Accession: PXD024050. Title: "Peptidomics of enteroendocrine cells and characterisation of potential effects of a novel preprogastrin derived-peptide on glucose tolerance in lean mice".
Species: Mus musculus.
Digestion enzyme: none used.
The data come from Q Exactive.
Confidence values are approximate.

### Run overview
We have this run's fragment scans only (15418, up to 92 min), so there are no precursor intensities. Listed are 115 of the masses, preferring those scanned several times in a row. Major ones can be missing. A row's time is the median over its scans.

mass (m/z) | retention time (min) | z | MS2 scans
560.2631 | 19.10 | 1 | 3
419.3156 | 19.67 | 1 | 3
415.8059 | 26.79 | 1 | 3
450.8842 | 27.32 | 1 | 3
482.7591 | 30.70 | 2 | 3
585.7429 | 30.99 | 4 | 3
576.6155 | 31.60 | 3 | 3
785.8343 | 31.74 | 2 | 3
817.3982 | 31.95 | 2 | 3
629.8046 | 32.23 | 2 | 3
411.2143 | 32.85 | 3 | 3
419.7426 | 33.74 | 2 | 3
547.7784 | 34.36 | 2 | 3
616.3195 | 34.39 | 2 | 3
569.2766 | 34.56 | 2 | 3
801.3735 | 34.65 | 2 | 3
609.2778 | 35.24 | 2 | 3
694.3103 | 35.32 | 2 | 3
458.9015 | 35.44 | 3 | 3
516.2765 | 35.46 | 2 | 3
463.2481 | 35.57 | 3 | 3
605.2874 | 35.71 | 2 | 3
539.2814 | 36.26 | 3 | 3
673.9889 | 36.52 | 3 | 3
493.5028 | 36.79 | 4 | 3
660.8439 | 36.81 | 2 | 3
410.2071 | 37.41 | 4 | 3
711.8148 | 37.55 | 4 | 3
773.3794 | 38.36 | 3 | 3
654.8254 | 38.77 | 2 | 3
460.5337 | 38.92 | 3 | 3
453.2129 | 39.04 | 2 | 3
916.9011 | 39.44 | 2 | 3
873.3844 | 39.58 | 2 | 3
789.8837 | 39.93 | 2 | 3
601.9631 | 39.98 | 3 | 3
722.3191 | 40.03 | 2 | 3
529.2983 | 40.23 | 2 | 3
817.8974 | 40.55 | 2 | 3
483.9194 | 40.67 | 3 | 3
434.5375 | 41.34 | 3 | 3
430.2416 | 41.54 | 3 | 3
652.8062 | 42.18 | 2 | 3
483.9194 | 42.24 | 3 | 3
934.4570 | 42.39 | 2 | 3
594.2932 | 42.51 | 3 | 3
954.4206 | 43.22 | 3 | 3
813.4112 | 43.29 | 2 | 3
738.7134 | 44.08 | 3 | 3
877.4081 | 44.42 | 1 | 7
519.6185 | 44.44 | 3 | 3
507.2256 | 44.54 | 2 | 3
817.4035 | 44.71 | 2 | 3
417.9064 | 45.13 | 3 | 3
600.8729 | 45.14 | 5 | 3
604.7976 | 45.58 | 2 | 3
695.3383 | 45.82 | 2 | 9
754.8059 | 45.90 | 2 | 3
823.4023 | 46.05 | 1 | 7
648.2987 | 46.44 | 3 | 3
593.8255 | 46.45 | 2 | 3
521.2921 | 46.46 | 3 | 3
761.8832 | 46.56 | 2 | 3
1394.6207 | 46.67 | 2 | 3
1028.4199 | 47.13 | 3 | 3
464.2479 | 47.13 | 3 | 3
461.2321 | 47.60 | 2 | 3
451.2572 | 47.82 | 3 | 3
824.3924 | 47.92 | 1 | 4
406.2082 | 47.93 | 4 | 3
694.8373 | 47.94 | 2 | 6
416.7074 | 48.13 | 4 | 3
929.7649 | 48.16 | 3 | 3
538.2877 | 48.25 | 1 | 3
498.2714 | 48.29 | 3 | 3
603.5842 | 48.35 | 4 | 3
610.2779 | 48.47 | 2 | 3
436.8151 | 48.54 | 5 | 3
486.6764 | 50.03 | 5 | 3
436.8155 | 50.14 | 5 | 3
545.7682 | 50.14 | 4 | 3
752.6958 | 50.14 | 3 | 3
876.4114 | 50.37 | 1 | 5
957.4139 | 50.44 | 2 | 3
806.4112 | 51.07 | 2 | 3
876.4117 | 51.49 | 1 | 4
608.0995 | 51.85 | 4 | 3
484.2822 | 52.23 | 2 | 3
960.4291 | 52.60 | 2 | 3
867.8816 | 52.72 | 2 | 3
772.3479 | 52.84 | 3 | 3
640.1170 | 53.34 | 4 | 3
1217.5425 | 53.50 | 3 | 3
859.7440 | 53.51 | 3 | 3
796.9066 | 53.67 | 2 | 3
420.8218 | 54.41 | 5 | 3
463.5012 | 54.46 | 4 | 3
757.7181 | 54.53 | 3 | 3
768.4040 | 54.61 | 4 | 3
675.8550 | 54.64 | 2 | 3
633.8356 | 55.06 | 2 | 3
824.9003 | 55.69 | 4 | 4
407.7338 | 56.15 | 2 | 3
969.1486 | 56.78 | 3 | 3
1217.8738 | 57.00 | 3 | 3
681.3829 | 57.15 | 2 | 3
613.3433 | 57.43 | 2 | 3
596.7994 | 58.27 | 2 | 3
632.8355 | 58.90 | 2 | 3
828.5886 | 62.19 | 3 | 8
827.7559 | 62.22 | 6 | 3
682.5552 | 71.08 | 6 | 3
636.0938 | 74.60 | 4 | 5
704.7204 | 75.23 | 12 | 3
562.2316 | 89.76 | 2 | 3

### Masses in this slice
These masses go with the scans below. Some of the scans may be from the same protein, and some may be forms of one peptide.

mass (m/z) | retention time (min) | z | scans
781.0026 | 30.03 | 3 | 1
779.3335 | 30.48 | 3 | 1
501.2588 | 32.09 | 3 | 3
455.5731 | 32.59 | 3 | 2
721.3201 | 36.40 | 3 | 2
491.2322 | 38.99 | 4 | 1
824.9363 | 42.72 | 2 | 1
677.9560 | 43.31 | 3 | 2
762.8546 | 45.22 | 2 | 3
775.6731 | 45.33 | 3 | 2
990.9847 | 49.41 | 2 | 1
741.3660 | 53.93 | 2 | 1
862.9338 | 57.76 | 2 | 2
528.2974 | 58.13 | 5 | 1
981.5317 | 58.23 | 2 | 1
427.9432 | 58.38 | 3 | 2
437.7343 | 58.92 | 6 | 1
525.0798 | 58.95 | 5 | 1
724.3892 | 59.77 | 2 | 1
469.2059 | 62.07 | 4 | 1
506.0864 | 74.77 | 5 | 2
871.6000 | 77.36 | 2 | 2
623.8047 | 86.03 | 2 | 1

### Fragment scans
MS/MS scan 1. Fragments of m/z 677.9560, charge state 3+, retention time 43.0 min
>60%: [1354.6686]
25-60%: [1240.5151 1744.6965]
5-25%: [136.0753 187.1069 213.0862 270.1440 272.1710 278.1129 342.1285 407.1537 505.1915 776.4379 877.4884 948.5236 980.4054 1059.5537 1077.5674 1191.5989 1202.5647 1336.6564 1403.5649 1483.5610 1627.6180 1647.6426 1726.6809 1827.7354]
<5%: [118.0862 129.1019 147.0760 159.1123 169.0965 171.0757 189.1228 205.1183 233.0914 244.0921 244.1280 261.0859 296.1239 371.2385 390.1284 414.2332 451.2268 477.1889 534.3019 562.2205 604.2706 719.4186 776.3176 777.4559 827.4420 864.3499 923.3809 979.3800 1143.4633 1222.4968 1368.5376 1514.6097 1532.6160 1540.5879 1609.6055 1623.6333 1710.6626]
Best candidate: VSTPDEYPGGHDREDDGSV
Certainty: 99%
Protein: Synemin (Synm, Q70IV5)
Peak annotations: y1 = 118.0862, imm Y = 136.0753, a2 = 159.1123, b2-H2O = 169.0965, b2 = 187.1069, y2 = 205.1183, y3-H2O = 244.1280, b3-H2O = 270.1440, internal PDE = 342.1285, internal PDEY = 505.1915, y16-NH3 2+ = 864.3499, y17 2+ = 923.3809, y11 = 1143.4633, y12-H2O = 1222.4968, y12 = 1240.5151, y13 = 1403.5649, y14-H2O = 1514.6097, y14 = 1532.6160, y15 = 1647.6426, y16-H2O = 1726.6809, y16 = 1744.6965, b17 = 1827.7354

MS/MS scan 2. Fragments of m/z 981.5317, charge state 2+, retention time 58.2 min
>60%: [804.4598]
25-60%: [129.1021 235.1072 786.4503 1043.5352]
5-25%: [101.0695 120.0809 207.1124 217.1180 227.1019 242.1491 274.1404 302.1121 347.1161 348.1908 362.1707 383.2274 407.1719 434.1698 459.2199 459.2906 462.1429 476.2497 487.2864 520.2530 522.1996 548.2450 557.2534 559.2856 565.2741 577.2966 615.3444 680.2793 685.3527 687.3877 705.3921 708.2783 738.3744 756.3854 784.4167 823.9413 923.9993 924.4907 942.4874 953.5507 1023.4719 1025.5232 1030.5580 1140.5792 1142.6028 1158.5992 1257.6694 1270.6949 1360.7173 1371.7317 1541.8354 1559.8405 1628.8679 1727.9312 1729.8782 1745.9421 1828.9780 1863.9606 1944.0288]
Best candidate: SFLQTKVPETTQKASVTP
Certainty: 99%
Protein: GTP:AMP phosphotransferase AK3, mitochondrial (Ak3, Q9WTP7)
Peak annotations: imm Q = 101.0695, imm F = 120.0809, a2 = 207.1124, y2 = 217.1180, internal PE = 227.1019, b2 = 235.1072, internal LQ = 242.1491, b3 = 348.1908, b4-NH3 = 459.2199, b4 = 476.2497, internal PETTQ = 557.2534, b5-H2O = 559.2856, b5 = 577.2966, internal PETTQK = 685.3527, b6-H2O = 687.3877, b6 = 705.3921, b7-H2O = 786.4503, b7 = 804.4598, b15 2+ = 823.9413, b17 2+ = 923.9993, b9 = 1030.5580, y10-H2O = 1043.5352, y11-H2O = 1140.5792, y11 = 1158.5992, y12 = 1257.6694, b12 = 1360.7173, b14-H2O = 1541.8354, b14 = 1559.8405, b15-H2O = 1628.8679, b16 = 1745.9421, b17-H2O = 1828.9780

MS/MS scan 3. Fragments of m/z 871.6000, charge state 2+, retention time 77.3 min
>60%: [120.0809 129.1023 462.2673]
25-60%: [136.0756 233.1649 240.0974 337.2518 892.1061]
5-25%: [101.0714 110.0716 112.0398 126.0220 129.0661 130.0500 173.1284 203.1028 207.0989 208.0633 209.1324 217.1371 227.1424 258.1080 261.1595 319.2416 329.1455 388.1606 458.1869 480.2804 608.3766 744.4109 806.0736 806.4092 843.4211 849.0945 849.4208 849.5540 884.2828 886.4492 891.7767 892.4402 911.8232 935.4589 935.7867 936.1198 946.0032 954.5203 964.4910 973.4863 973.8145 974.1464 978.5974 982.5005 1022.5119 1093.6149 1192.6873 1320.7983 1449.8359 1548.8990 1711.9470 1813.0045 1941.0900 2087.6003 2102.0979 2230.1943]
Best candidate: not identified

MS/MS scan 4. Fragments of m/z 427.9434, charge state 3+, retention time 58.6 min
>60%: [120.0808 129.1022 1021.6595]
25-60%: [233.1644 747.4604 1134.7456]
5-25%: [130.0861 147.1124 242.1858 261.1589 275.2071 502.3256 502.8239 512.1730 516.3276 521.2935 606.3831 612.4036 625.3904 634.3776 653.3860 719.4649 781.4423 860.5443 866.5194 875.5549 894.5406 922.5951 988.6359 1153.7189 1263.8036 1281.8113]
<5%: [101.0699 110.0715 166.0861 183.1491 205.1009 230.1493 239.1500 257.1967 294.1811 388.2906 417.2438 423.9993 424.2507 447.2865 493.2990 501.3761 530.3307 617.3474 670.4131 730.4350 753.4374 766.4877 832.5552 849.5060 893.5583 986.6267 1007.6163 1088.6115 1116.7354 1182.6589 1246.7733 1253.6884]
Best candidate: FIVRHQLLKK
Certainty: 99%
Protein: Cytochrome c oxidase subunit 7C, mitochondrial (Cox7c, P17665)
Peak annotations: imm Q = 101.0699, imm H = 110.0715, imm F = 120.0808, y1-H2O = 129.1022, y1-NH3 = 130.0861, y1 = 147.1124, a2 = 233.1644, internal LK = 242.1858, y2-H2O = 257.1967, b2 = 261.1589, y2 = 275.2071, y3 = 388.2906, y4 = 501.3761, y8-NH3 2+ = 502.8239, b4 = 516.3276, internal VRHQ = 521.2935, y5-NH3 = 612.4036, a5 = 625.3904, b5 = 653.3860, y6 = 766.4877, b6 = 781.4423, y7 = 922.5951, b8 = 1007.6163, y8 = 1021.6595, y9 = 1134.7456, precursor = 1281.8113

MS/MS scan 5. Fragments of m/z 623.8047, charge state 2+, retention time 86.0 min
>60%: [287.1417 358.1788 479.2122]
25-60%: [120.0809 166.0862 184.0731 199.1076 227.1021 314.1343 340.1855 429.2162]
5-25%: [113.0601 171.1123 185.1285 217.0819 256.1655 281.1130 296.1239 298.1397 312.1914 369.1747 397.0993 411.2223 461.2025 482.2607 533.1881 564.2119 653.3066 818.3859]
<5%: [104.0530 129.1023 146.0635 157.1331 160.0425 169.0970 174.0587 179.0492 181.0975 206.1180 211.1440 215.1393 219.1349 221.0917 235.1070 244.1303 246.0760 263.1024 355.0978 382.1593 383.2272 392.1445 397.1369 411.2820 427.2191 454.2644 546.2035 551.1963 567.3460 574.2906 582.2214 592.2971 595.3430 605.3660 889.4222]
Best candidate: (ac)-MIAAPEIPTDF
Certainty: 99%
Protein: Cohesin subunit SA-2 (Stag2, O35638)
Peak annotations: imm M = 104.0530, imm F = 120.0809, a1 = 146.0635, internal IA-CO = 157.1331, y1 = 166.0862, internal AP = 169.0970, internal PT-CO = 171.1123, b1 = 174.0587, internal PT-H2O = 181.0975, internal IA = 185.1285, internal PT = 199.1076, internal IP = 211.1440, internal TD = 217.0819, internal PE = 227.1021, internal IAA = 256.1655, y2-H2O = 263.1024, y2 = 281.1130, b2 = 287.1417, internal PTD-H2O = 296.1239, internal APE = 298.1397, internal IPT = 312.1914, internal PTD = 314.1343, internal PEI = 340.1855, b3 = 358.1788, internal AAPE = 369.1747, y3 = 382.1593, internal APEI = 411.2223, internal IPTD = 427.2191, b4 = 429.2162, y4-H2O = 461.2025, y4 = 479.2122, y5-H2O = 574.2906, y5 = 592.2971, y7 = 818.3859, y8 = 889.4222

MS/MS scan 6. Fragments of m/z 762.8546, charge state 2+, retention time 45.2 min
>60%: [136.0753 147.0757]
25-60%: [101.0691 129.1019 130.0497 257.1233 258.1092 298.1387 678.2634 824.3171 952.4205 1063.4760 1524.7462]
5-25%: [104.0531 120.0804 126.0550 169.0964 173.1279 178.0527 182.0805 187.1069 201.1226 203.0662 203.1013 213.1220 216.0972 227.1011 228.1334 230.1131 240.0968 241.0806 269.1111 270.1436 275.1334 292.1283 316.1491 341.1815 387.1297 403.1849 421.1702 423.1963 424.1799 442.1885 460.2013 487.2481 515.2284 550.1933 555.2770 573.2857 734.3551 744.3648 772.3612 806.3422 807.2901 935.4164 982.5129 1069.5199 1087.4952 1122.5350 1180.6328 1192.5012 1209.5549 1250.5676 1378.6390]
Best candidate: DSISGLKPC(cam)EYQQ
Certainty: 99%
Protein: Nidogen-2 (Nid2, O88322)
Peak annotations: imm Q = 101.0691, y1-NH3 = 130.0497, imm Y = 136.0753, y1 = 147.0757, internal SI-CO = 173.1279, internal SI = 201.1226, b2 = 203.0662, y2-H2O = 257.1233, y2-NH3 = 258.1092, y2 = 275.1334, internal YQ = 292.1283, b3-H2O = 298.1387, b3 = 316.1491, internal PC(cam)E = 387.1297, b4 = 403.1849, y3-NH3 = 421.1702, b5-H2O = 442.1885, b5 = 460.2013, internal KPC(cam)E = 515.2284, internal PC(cam)EY = 550.1933, b6-H2O = 555.2770, b6 = 573.2857, y6-NH3 = 807.2901, y6 = 824.3171, y7 = 952.4205, b10 = 1087.4952, y9 = 1122.5350, y10 = 1209.5549, b11 = 1250.5676, b12 = 1378.6390

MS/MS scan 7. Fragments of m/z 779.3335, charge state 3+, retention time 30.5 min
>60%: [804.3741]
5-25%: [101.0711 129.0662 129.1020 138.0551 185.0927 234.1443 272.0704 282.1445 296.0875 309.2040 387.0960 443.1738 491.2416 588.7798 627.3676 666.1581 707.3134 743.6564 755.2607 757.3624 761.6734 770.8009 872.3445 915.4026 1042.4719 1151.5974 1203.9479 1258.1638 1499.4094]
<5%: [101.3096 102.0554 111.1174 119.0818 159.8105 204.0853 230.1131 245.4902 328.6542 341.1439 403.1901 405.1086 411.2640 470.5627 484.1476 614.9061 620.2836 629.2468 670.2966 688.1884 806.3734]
Best candidate: EC(cam)DPPSSVSDTTQQPSEEQSK
Certainty: 90%
Protein: AN1-type zinc finger protein 6 (Zfand6, Q9DCH6)
Peak annotations: imm Q = 101.0711, a1 = 102.0554, y1-H2O = 129.1020, internal PS = 185.0927, internal TQ = 230.1131, y2 = 234.1443, b2-H2O = 272.0704, internal PPS = 282.1445, b3-H2O = 387.0960, b3 = 405.1086, internal PSEE = 443.1738, b4-H2O = 484.1476, y4 = 491.2416, y5 = 620.2836, y6 = 707.3134, b7-H2O = 755.2607, y7 = 804.3741, b8 = 872.3445, y8-NH3 = 915.4026, y9-H2O = 1042.4719

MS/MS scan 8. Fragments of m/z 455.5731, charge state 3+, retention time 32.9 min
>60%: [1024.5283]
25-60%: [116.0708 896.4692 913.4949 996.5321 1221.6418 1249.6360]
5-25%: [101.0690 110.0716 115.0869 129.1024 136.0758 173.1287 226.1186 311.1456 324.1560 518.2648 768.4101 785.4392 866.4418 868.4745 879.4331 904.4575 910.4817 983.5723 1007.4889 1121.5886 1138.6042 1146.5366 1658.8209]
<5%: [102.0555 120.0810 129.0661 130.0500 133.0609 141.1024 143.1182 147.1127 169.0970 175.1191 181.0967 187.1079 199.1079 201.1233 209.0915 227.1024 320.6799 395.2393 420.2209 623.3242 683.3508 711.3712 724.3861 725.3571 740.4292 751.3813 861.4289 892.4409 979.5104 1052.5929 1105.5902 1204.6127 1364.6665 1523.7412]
Best candidate: RRPTEQQQPQP
Certainty: 99%
Protein: LIM and SH3 domain protein 1 (Lasp1, Q61792)
Peak annotations: imm E = 102.0555, y1 = 116.0708, internal PT-H2O = 181.0967, internal PT = 199.1079, y2-H2O = 226.1186, y2-NH3 = 227.1024, b5 2+ = 320.6799, y3-NH3 = 324.1560, b5-NH3 = 623.3242, y6 = 725.3571, b6-NH3 = 751.3813, b6 = 768.4101, a7 = 868.4745, b7 = 896.4692, a8 = 996.5321, b8 = 1024.5283, b9 = 1121.5886, a10 = 1221.6418, b10 = 1249.6360

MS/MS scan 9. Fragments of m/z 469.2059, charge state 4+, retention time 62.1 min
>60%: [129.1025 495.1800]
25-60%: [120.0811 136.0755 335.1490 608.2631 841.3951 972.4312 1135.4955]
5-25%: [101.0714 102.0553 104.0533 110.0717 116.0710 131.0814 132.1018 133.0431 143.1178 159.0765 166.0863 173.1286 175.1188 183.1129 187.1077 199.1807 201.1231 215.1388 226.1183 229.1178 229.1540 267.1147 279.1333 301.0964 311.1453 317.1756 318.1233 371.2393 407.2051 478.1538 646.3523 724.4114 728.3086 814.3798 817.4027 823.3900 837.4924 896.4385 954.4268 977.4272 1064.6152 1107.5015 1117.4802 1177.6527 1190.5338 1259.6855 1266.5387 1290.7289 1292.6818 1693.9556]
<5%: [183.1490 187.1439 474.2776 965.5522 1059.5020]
Best candidate: GTC(cam)SKGHLMYMLC(cam)C(cam)R
Certainty: 99%
Protein: a variant or close relative of Alpha-defensin 9 (Defa9, P50707)
Peak annotations: imm M = 104.0533, imm H = 110.0717, a2 = 131.0814, imm C(cam) = 133.0431, imm Y = 136.0755, b2 = 159.0765, y1 = 175.1188, b3-H2O = 301.0964, y2-NH3 = 318.1233, y2 = 335.1490, y3-NH3 = 478.1538, y3 = 495.1800, y4 = 608.2631, b7 = 728.3086, b8-H2O = 823.3900, b8 = 841.3951, b9-H2O = 954.4268, b9 = 972.4312, a10 = 1107.5015, b10-H2O = 1117.4802, b10 = 1135.4955, b11 = 1266.5387

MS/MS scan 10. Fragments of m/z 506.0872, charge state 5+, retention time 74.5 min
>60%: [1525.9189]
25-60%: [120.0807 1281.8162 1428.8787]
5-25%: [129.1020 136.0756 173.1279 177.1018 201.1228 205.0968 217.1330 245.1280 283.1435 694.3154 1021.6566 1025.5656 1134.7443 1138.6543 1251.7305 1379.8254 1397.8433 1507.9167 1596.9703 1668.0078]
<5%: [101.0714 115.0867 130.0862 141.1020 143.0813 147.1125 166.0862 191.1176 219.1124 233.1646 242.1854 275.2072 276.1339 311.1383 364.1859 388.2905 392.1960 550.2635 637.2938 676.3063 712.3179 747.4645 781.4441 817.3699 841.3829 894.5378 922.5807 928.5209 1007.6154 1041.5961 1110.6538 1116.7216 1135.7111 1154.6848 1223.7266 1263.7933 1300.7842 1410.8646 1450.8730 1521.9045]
Against scan 4, this peptide measures about 1244.59 Da heavier. Shared peaks include scan 4's y1, y2, y3, y8 and y9.
Best candidate: TVYFGSGFAAPFFIVRHQLLKK
Certainty: 99%
Protein: Cytochrome c oxidase subunit 7C, mitochondrial (Cox7c, P17665)
Peak annotations: imm Q = 101.0714, internal AA-CO = 115.0867, imm F = 120.0807, y1-H2O = 129.1020, y1-NH3 = 130.0862, imm Y = 136.0756, internal AA = 143.0813, y1 = 147.1125, a2 = 173.1279, internal FG-CO = 177.1018, internal FA-CO = 191.1176, b2 = 201.1228, internal FG = 205.0968, internal PF-CO = 217.1330, internal FA = 219.1124, internal LK = 242.1854, internal PF = 245.1280, y2 = 275.2072, internal GFA = 276.1339, internal YF-CO = 283.1435, internal YF = 311.1383, b3 = 364.1859, y3 = 388.2905, internal PFF = 392.1960, b5-H2O = 550.2635, b6-H2O = 637.2938, b7-H2O = 694.3154, b8-H2O = 841.3829, y8 = 1021.6566, y9 = 1134.7443, y10 = 1281.8162, y11 = 1428.8787, y12 = 1525.9189, y13 = 1596.9703, y14 = 1668.0078

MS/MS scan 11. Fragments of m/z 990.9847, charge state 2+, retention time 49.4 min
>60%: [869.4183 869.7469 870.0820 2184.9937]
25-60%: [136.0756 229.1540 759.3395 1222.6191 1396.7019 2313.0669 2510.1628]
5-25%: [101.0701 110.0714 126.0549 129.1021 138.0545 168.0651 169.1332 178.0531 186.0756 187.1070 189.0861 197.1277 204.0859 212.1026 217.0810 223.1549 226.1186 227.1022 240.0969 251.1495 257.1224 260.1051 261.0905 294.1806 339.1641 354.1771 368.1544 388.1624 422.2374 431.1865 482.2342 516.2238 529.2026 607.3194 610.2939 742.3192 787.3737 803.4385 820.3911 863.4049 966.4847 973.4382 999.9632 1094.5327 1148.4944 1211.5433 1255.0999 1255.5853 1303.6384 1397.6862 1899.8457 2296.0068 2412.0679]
Best candidate: HIPTSAPVYQQPQQQQM
Certainty: 90%
Protein: LIM and SH3 domain protein 1 (Lasp1, Q61792)
Peak annotations: imm Q = 101.0701, imm H = 110.0714, imm Y = 136.0756, a2 = 223.1549, b2 = 251.1495, y2-H2O = 260.1051, y2-NH3 = 261.0905, y3-H2O = 388.1624, y4-H2O = 516.2238, b6 = 607.3194, y6-NH3 = 742.3192, y6 = 759.3395, b8 = 803.4385, b11 = 1222.6191

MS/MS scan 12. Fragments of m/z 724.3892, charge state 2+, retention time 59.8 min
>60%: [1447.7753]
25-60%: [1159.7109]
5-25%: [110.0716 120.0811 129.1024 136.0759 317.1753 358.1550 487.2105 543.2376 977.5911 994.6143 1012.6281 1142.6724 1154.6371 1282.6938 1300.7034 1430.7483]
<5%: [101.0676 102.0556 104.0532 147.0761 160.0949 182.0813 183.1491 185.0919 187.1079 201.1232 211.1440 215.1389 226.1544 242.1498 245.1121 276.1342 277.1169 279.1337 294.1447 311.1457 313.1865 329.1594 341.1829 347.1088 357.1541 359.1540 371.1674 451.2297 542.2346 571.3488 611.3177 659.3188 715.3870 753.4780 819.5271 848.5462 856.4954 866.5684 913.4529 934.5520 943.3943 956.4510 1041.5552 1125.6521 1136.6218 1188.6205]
Best candidate: (ac)-MDPKDRKKIQF
Certainty: 99%
Protein: Protein phosphatase 1 regulatory subunit 1B (Ppp1r1b, Q60829)
Peak annotations: imm M = 104.0532, imm F = 120.0811, y2-H2O = 276.1342, y2-NH3 = 277.1169, y2 = 294.1447, internal DPK = 341.1829, y9-H2O 2+ = 571.3488, precursor-H2O 2+ = 715.3870, internal PKDRKK = 753.4780, y6 = 819.5271, b7 = 913.4529, y7 = 934.5520, b8 = 1041.5552, b9-H2O = 1136.6218, y9-NH3 = 1142.6724, b9 = 1154.6371, y9 = 1159.7109, b10 = 1282.6938, precursor = 1447.7753

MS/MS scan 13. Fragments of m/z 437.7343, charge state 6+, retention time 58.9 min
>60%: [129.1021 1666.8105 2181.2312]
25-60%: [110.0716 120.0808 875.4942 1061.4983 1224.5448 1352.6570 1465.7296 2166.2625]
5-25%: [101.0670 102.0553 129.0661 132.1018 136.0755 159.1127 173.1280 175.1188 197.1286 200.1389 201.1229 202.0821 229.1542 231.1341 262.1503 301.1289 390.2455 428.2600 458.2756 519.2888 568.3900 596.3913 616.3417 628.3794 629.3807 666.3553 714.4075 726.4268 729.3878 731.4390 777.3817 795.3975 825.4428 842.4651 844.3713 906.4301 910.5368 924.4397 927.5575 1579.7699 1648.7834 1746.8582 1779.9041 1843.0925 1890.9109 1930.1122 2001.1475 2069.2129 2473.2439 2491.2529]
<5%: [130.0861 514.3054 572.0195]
Best candidate: IKKTQDQISNIKYHEEFEKSR
Certainty: 98%
Protein: LIM and SH3 domain protein 1 (Lasp1, Q61792)
Peak annotations: imm E = 102.0553, imm H = 110.0716, imm F = 120.0808, imm Y = 136.0755, internal IS-CO = 173.1280, y1 = 175.1188, internal IS = 201.1229, internal SN = 202.0821, y2 = 262.1503, internal YH = 301.1289, y3 = 390.2455, y4 = 519.2888, y5 = 666.3553, b6 = 714.4075, y6-H2O = 777.3817, y6 = 795.3975, b7-NH3 = 825.4428, b7 = 842.4651, y7-H2O = 906.4301, y7 = 924.4397, y8 = 1061.4983, y10 = 1352.6570, y11 = 1465.7296, y12 = 1579.7699, y13-H2O = 1648.7834, y13 = 1666.8105, y14 = 1779.9041, y15-NH3 = 1890.9109, y20-NH3 = 2491.2529

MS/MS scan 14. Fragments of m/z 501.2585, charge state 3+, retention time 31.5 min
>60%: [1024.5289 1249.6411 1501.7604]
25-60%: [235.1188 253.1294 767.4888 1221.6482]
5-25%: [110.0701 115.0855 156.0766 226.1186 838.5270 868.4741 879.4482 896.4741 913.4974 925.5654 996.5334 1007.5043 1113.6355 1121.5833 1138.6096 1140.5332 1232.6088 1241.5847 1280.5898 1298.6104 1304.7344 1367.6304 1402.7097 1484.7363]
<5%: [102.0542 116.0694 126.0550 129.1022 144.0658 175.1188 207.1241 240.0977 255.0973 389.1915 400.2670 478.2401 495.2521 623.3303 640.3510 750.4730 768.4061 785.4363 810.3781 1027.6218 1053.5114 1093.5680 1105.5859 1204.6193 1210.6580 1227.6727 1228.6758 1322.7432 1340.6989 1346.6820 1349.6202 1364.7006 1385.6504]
Compared with scan 8, this peptide measures about 137.06 Da heavier. Recurring here: that scan's b6, b7, b8, b9 and b10. Shifted by that mass: that scan's y1 to 253.1294 (y2 here).
Best candidate: RRPTEQQQPQPH
Certainty: 99%
Protein: LIM and SH3 domain protein 1 (Lasp1, Q61792)
Peak annotations: imm E = 102.0542, imm H = 110.0701, y1 = 156.0766, y2-H2O = 235.1188, y2 = 253.1294, y4 = 478.2401, precursor-H2O 3+ = 495.2521, b5-NH3 = 623.3303, b5 = 640.3510, b6 = 768.4061, a7 = 868.4741, b7-NH3 = 879.4482, b7 = 896.4741, a8 = 996.5334, b8-NH3 = 1007.5043, b8 = 1024.5289, b9 = 1121.5833, a10 = 1221.6482, b10-NH3 = 1232.6088, b10 = 1249.6411, b11 = 1346.6820, precursor = 1501.7604

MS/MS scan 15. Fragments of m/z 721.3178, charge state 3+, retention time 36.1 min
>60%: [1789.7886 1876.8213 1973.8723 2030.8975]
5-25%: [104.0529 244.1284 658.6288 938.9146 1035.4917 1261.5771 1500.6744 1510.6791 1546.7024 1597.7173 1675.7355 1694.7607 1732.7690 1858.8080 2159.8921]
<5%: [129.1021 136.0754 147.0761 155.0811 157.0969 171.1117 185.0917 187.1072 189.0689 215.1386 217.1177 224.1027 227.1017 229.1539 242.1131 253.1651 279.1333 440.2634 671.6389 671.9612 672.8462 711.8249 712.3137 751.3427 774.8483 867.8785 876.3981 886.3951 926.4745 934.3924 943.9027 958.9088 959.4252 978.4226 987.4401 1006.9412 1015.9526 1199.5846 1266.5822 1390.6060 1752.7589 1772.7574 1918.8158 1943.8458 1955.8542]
Best candidate: MGPSGGEGVEPERREAQDSSS
Certainty: 99%
Protein: LIM and SH3 domain protein 1 (Lasp1, Q61792)
Peak annotations: imm M = 104.0529, internal GV-CO = 129.1021, internal GP = 155.0811, internal GV = 157.0969, internal PS = 185.0917, b2 = 189.0689, internal GPS-H2O = 224.1027, internal EP = 227.1017, internal GPS = 242.1131, y19 3+ = 658.6288, b14-NH3 2+ = 711.8249, y17-H2O 2+ = 886.3951, y18 2+ = 938.9146, y19 2+ = 987.4401, y20-H2O 2+ = 1006.9412, y20 2+ = 1015.9526, y11 = 1261.5771, y12 = 1390.6060, y14 = 1546.7024, y15 = 1675.7355, y16 = 1732.7690, y17-NH3 = 1772.7574, y17 = 1789.7886, y18-H2O = 1858.8080, y18 = 1876.8213, y19-H2O = 1955.8542, y19 = 1973.8723, y20 = 2030.8975

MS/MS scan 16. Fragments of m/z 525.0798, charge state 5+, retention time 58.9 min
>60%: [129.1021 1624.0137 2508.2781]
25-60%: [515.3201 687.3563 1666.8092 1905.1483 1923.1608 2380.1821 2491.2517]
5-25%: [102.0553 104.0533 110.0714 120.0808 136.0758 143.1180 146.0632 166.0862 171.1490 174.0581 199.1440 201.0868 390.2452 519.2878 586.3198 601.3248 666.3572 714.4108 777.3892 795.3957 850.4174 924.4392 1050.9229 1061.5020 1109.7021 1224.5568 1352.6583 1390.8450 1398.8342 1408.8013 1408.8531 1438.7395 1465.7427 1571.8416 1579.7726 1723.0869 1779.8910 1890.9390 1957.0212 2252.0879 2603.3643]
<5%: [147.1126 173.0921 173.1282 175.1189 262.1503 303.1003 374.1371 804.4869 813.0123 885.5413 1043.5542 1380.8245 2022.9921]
The same neutral mass as scan 13, in a different charge state and at about the same time. The peaks in common include that scan's y6, y7, y8, y10, y11, y12, y13 and y14.
Best candidate: IKKTQDQISNIKYHEEFEKSR
Certainty: 99%
Protein: LIM and SH3 domain protein 1 (Lasp1, Q61792)
Peak annotations: imm E = 102.0553, imm H = 110.0714, imm F = 120.0808, imm Y = 136.0758, y1 = 175.1189, y2 = 262.1503, y3 = 390.2452, y4 = 519.2878, y5 = 666.3572, b6 = 714.4108, y6-H2O = 777.3892, y6 = 795.3957, y7 = 924.4392, y8 = 1061.5020, y9 = 1224.5568, y10 = 1352.6583, y11 = 1465.7427, y12 = 1579.7726, y13 = 1666.8092, y14 = 1779.8910, y15-NH3 = 1890.9390, y16 = 2022.9921, y18 = 2252.0879, y19 = 2380.1821, y20-NH3 = 2491.2517, y20 = 2508.2781

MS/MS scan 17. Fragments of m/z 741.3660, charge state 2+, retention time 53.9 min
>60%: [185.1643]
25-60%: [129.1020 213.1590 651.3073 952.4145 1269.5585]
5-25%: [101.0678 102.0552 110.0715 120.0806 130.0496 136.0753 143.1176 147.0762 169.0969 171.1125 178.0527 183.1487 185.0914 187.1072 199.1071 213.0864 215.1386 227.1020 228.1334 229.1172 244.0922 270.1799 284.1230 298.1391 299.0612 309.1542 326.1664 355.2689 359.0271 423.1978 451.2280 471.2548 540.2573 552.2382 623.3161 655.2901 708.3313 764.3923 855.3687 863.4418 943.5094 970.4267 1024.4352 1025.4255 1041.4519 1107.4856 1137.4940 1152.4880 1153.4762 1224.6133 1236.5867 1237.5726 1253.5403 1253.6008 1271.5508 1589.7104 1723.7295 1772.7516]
Best candidate: VIGLEDHVGSNDQV
Certainty: 90%
Protein: Nidogen-2 (Nid2, O88322)
Peak annotations: imm E = 102.0552, imm H = 110.0715, a2 = 185.1643, b2 = 213.1590, y2-H2O = 228.1334, y2-NH3 = 229.1172, b3 = 270.1799, b7 = 764.3923, y9-H2O = 952.4145, y9 = 970.4267, b12 = 1236.5867, y12 = 1269.5585

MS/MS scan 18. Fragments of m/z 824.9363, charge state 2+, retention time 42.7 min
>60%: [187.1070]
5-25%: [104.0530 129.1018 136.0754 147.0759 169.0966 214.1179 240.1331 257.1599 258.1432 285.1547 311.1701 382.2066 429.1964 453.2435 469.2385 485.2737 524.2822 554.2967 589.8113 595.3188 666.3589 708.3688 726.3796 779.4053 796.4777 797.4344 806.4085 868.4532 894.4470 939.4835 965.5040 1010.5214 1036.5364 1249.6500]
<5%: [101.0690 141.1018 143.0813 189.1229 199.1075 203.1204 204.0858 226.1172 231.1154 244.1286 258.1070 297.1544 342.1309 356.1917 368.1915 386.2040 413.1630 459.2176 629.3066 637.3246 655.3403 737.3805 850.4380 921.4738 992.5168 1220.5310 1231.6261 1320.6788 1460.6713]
Best candidate: AAAAPAAAATTAAPAAAAAPA
Certainty: 99%
Protein: Large ribosomal subunit protein uL10 (Rplp0, P14869)
Peak annotations: b2 = 143.0813, y2-H2O = 169.0966, y2 = 187.1070, b3 = 214.1179, internal AAT-H2O = 226.1172, y3-H2O = 240.1331, internal AAT = 244.1286, a4 = 257.1599, y3 = 258.1432, b4 = 285.1547, y4-H2O = 311.1701, b5 = 382.2066, b6 = 453.2435, b7 = 524.2822, b8 = 595.3188, b9 = 666.3589, b11-H2O = 850.4380, b11 = 868.4532, b12-H2O = 921.4738, b12 = 939.4835, y12-H2O = 965.5040, b13-H2O = 992.5168, b13 = 1010.5214, y13-H2O = 1036.5364, b16-H2O = 1231.6261, b16 = 1249.6500, b17 = 1320.6788

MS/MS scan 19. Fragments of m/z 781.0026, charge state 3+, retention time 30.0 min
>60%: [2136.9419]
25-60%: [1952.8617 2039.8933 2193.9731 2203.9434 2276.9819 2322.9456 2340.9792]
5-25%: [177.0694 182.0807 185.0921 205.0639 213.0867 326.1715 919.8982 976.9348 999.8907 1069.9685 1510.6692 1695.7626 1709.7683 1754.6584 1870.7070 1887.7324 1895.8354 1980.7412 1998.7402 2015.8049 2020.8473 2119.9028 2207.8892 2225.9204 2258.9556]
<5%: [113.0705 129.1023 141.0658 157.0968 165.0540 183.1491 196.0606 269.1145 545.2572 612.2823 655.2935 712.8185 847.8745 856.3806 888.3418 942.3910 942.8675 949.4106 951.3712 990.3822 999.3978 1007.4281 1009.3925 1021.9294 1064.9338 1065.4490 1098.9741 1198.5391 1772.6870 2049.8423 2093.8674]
Best candidate: M(ox)GPSGGEGVEPERREAQDSSSY
Certainty: 99%
Protein: LIM and SH3 domain protein 1 (Lasp1, Q61792)
Peak annotations: internal GV-CO = 129.1023, b2-CH4SO = 141.0658, internal GV = 157.0968, a2 = 177.0694, y1 = 182.0807, internal PS = 185.0921, b2 = 205.0639, y2 = 269.1145, internal VEP = 326.1715, y11-H2O 2+ = 655.2935, y12 2+ = 712.8185, y16 2+ = 919.8982, y18 2+ = 976.9348, y10 = 1198.5391, y15 = 1709.7683, y17 = 1895.8354, y18 = 1952.8617, y19 = 2039.8933, y20-NH3 = 2119.9028, y20 = 2136.9419, y21 = 2193.9731

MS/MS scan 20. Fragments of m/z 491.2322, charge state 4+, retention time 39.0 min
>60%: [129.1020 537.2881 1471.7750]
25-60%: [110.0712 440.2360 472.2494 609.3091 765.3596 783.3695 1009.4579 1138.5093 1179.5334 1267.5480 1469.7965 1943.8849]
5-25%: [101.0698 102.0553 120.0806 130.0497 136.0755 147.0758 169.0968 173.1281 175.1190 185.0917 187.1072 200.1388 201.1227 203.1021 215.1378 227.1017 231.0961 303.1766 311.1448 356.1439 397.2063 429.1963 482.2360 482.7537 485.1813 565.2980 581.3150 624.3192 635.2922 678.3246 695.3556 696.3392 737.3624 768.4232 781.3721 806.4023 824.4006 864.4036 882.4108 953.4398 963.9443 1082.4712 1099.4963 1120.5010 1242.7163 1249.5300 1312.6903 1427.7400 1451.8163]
Best candidate: RVSEHSSPEEEASPHQR
Certainty: 99%
Protein: Protein phosphatase 1 regulatory subunit 1B (Ppp1r1b, Q60829)
Peak annotations: imm Q = 101.0698, imm E = 102.0553, imm H = 110.0712, b2-NH3 2+ = 120.0806, internal VS-H2O = 169.0968, y1 = 175.1190, internal SP = 185.0917, internal VS = 187.1072, internal PE = 227.1017, y2 = 303.1766, internal PEE = 356.1439, y3 = 440.2360, b4 = 472.2494, y4 = 537.2881, a5 = 581.3150, b5 = 609.3091, y5 = 624.3192, b6-H2O = 678.3246, y6 = 695.3556, b6 = 696.3392, b7-H2O = 765.3596, b7 = 783.3695, y7 = 824.4006, y8 = 953.4398, b9 = 1009.4579, y9 = 1082.4712, b10-H2O = 1120.5010, b10 = 1138.5093, y10 = 1179.5334, b11-H2O = 1249.5300, b11 = 1267.5480

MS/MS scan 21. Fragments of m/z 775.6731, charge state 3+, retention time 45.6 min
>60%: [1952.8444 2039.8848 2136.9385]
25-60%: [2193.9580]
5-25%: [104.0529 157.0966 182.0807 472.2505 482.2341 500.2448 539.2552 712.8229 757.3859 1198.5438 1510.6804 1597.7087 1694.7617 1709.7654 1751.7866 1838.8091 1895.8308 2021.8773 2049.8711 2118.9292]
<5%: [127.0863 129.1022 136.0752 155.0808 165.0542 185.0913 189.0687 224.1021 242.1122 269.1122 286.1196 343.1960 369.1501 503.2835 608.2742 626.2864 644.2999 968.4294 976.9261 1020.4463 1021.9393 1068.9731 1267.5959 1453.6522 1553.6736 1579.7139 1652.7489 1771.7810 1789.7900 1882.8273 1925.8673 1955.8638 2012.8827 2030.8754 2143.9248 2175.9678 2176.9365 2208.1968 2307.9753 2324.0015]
Against scan 19, this peptide measures about 15.99 Da lighter. Shared peaks include scan 19's y12 2+, y15, y17, y18, y18 2+, y19, y20 and y21. Moved by the same mass: scan 19's b2 to 189.0687.
Best candidate: MGPSGGEGVEPERREAQDSSSY
Certainty: 99%
Protein: LIM and SH3 domain protein 1 (Lasp1, Q61792)
Peak annotations: imm M = 104.0529, internal GP-CO = 127.0863, internal GV-CO = 129.1022, imm Y = 136.0752, internal GP = 155.0808, internal GV = 157.0966, y1 = 182.0807, internal PS = 185.0913, b2 = 189.0687, internal GPS-H2O = 224.1021, internal GPS = 242.1122, y2 = 269.1122, b3 = 286.1196, y12 2+ = 712.8229, y18 2+ = 976.9261, y19 2+ = 1020.4463, y20 2+ = 1068.9731, y10 = 1198.5438, y13 = 1553.6736, y14 = 1652.7489, y15 = 1709.7654, y16 = 1838.8091, b18 = 1882.8273, y17 = 1895.8308, y18 = 1952.8444, y19-H2O = 2021.8773, y19 = 2039.8848, y20-H2O = 2118.9292, y20 = 2136.9385, b21 = 2143.9248, y21-NH3 = 2176.9365, y21 = 2193.9580

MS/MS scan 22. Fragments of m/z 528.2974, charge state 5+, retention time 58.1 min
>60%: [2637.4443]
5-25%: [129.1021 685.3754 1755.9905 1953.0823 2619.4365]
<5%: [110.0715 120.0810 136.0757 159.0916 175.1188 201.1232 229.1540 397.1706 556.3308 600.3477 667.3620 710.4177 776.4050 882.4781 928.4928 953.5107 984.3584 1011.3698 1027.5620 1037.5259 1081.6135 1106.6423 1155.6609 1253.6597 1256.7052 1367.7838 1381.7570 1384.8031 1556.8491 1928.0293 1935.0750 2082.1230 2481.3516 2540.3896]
Best candidate: PKRKAEGDAKGDKTKVKDEPQRR
Certainty: 99%
Protein: Non-histone chromosomal protein HMG-17 (Hmgn2, P09602)
Peak annotations: y1 = 175.1188, y4 = 556.3308, y5-H2O = 667.3620, y5 = 685.3754, b8 = 882.4781, y7 = 928.4928, b9 = 953.5107, y8 = 1027.5620, b10 = 1081.6135, y9 = 1155.6609, b12 = 1253.6597, y10 = 1256.7052, y11-NH3 = 1367.7838, b13 = 1381.7570, y11 = 1384.8031, y13 = 1556.8491, y15 = 1755.9905, y17 = 1928.0293, b18-H2O = 1935.0750, b18 = 1953.0823, b19 = 2082.1230, y22 = 2540.3896, precursor = 2637.4443

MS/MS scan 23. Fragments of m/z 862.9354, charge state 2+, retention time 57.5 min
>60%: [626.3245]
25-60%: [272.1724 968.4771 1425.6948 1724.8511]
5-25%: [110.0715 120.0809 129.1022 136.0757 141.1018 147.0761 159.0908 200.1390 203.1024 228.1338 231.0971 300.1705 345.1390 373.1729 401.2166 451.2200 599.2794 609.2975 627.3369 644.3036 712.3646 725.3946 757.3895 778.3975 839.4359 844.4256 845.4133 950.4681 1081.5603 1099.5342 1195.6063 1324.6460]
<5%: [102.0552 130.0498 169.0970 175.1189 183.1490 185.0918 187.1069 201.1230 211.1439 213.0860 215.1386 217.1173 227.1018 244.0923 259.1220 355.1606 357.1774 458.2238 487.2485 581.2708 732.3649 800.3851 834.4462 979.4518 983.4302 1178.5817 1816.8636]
Best candidate: IWTENIENVPQEPR
Certainty: 99%
Protein: Synemin (Synm, Q70IV5)
Peak annotations: imm E = 102.0552, imm W = 159.0908, y1 = 175.1189, internal NI-CO = 200.1390, internal TE-CO = 203.1024, internal TE-H2O = 213.0860, internal EP = 227.1018, internal NI = 228.1338, internal TE = 231.0971, internal EN = 244.0923, y2 = 272.1724, b2 = 300.1705, internal TEN = 345.1390, internal PQE = 355.1606, internal ENI = 357.1774, b3 = 401.2166, internal TENI = 458.2238, y5-NH3 = 609.2975, y5 = 626.3245, b5 = 644.3036, y6 = 725.3946, b6 = 757.3895, y7 = 839.4359, y8-H2O = 950.4681, y8 = 968.4771, y9 = 1081.5603, b9 = 1099.5342, b10-H2O = 1178.5817, y10 = 1195.6063, b11 = 1324.6460, y12 = 1425.6948, precursor = 1724.8511

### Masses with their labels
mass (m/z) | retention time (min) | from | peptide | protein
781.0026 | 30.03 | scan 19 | M(ox)GPSGGEGVEPERREAQDSSSY | Lasp1
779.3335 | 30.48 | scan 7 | EC(cam)DPPSSVSDTTQQPSEEQSK | Zfand6
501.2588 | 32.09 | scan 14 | RRPTEQQQPQPH | Lasp1
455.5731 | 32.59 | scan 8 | RRPTEQQQPQP | Lasp1
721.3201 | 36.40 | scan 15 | MGPSGGEGVEPERREAQDSSS | Lasp1
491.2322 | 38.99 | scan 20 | RVSEHSSPEEEASPHQR | Ppp1r1b
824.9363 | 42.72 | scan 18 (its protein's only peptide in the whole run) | AAAAPAAAATTAAPAAAAAPA | Rplp0 (rests on one peptide)
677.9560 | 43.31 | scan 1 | VSTPDEYPGGHDREDDGSV | Synm
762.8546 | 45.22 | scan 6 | DSISGLKPC(cam)EYQQ | Nid2
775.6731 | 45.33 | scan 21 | MGPSGGEGVEPERREAQDSSSY | Lasp1
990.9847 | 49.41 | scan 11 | HIPTSAPVYQQPQQQQM | Lasp1
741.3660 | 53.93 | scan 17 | VIGLEDHVGSNDQV | Nid2
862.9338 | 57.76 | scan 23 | IWTENIENVPQEPR | Synm
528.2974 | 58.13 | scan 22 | PKRKAEGDAKGDKTKVKDEPQRR | Hmgn2
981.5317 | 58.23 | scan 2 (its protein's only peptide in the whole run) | SFLQTKVPETTQKASVTP | Ak3 (rests on one peptide)
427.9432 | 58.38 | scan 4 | FIVRHQLLKK | Cox7c
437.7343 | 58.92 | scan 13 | IKKTQDQISNIKYHEEFEKSR | Lasp1
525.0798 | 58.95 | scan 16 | IKKTQDQISNIKYHEEFEKSR | Lasp1
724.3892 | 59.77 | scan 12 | (ac)-MDPKDRKKIQF | Ppp1r1b
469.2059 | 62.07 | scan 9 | GTC(cam)SKGHLMYMLC(cam)C(cam)R | a variant or close relative of Defa9
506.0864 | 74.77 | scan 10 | TVYFGSGFAAPFFIVRHQLLKK | Cox7c
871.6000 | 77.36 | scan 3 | unassigned | -
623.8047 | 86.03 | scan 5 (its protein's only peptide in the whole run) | (ac)-MIAAPEIPTDF | Stag2 (rests on one peptide)

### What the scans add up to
- Scans 1 and 23: 2 peptides of Synemin (Synm, Q70IV5). These scans cover residues 325-338 and 832-850 of its 1561 residues.
- Scans 4 and 10: 2 peptides of Cytochrome c oxidase subunit 7C, mitochondrial (Cox7c, P17665). These scans cover residues 42-63 of its 63 residues.
- Scans 6 and 17: 2 peptides of Nidogen-2 (Nid2, O88322). These scans cover residues 487-500 and 960-972 of its 1403 residues.
- Scans 8, 11, 13, 14, 15, 16, 19 and 21: 6 peptides of LIM and SH3 domain protein 1 (Lasp1, Q61792). These scans cover residues 110-181 of its 263 residues.
- Scans 12 and 20: 2 peptides of Protein phosphatase 1 regulatory subunit 1B (Ppp1r1b, Q60829). These scans cover residues 1-11 and 40-56 of its 194 residues.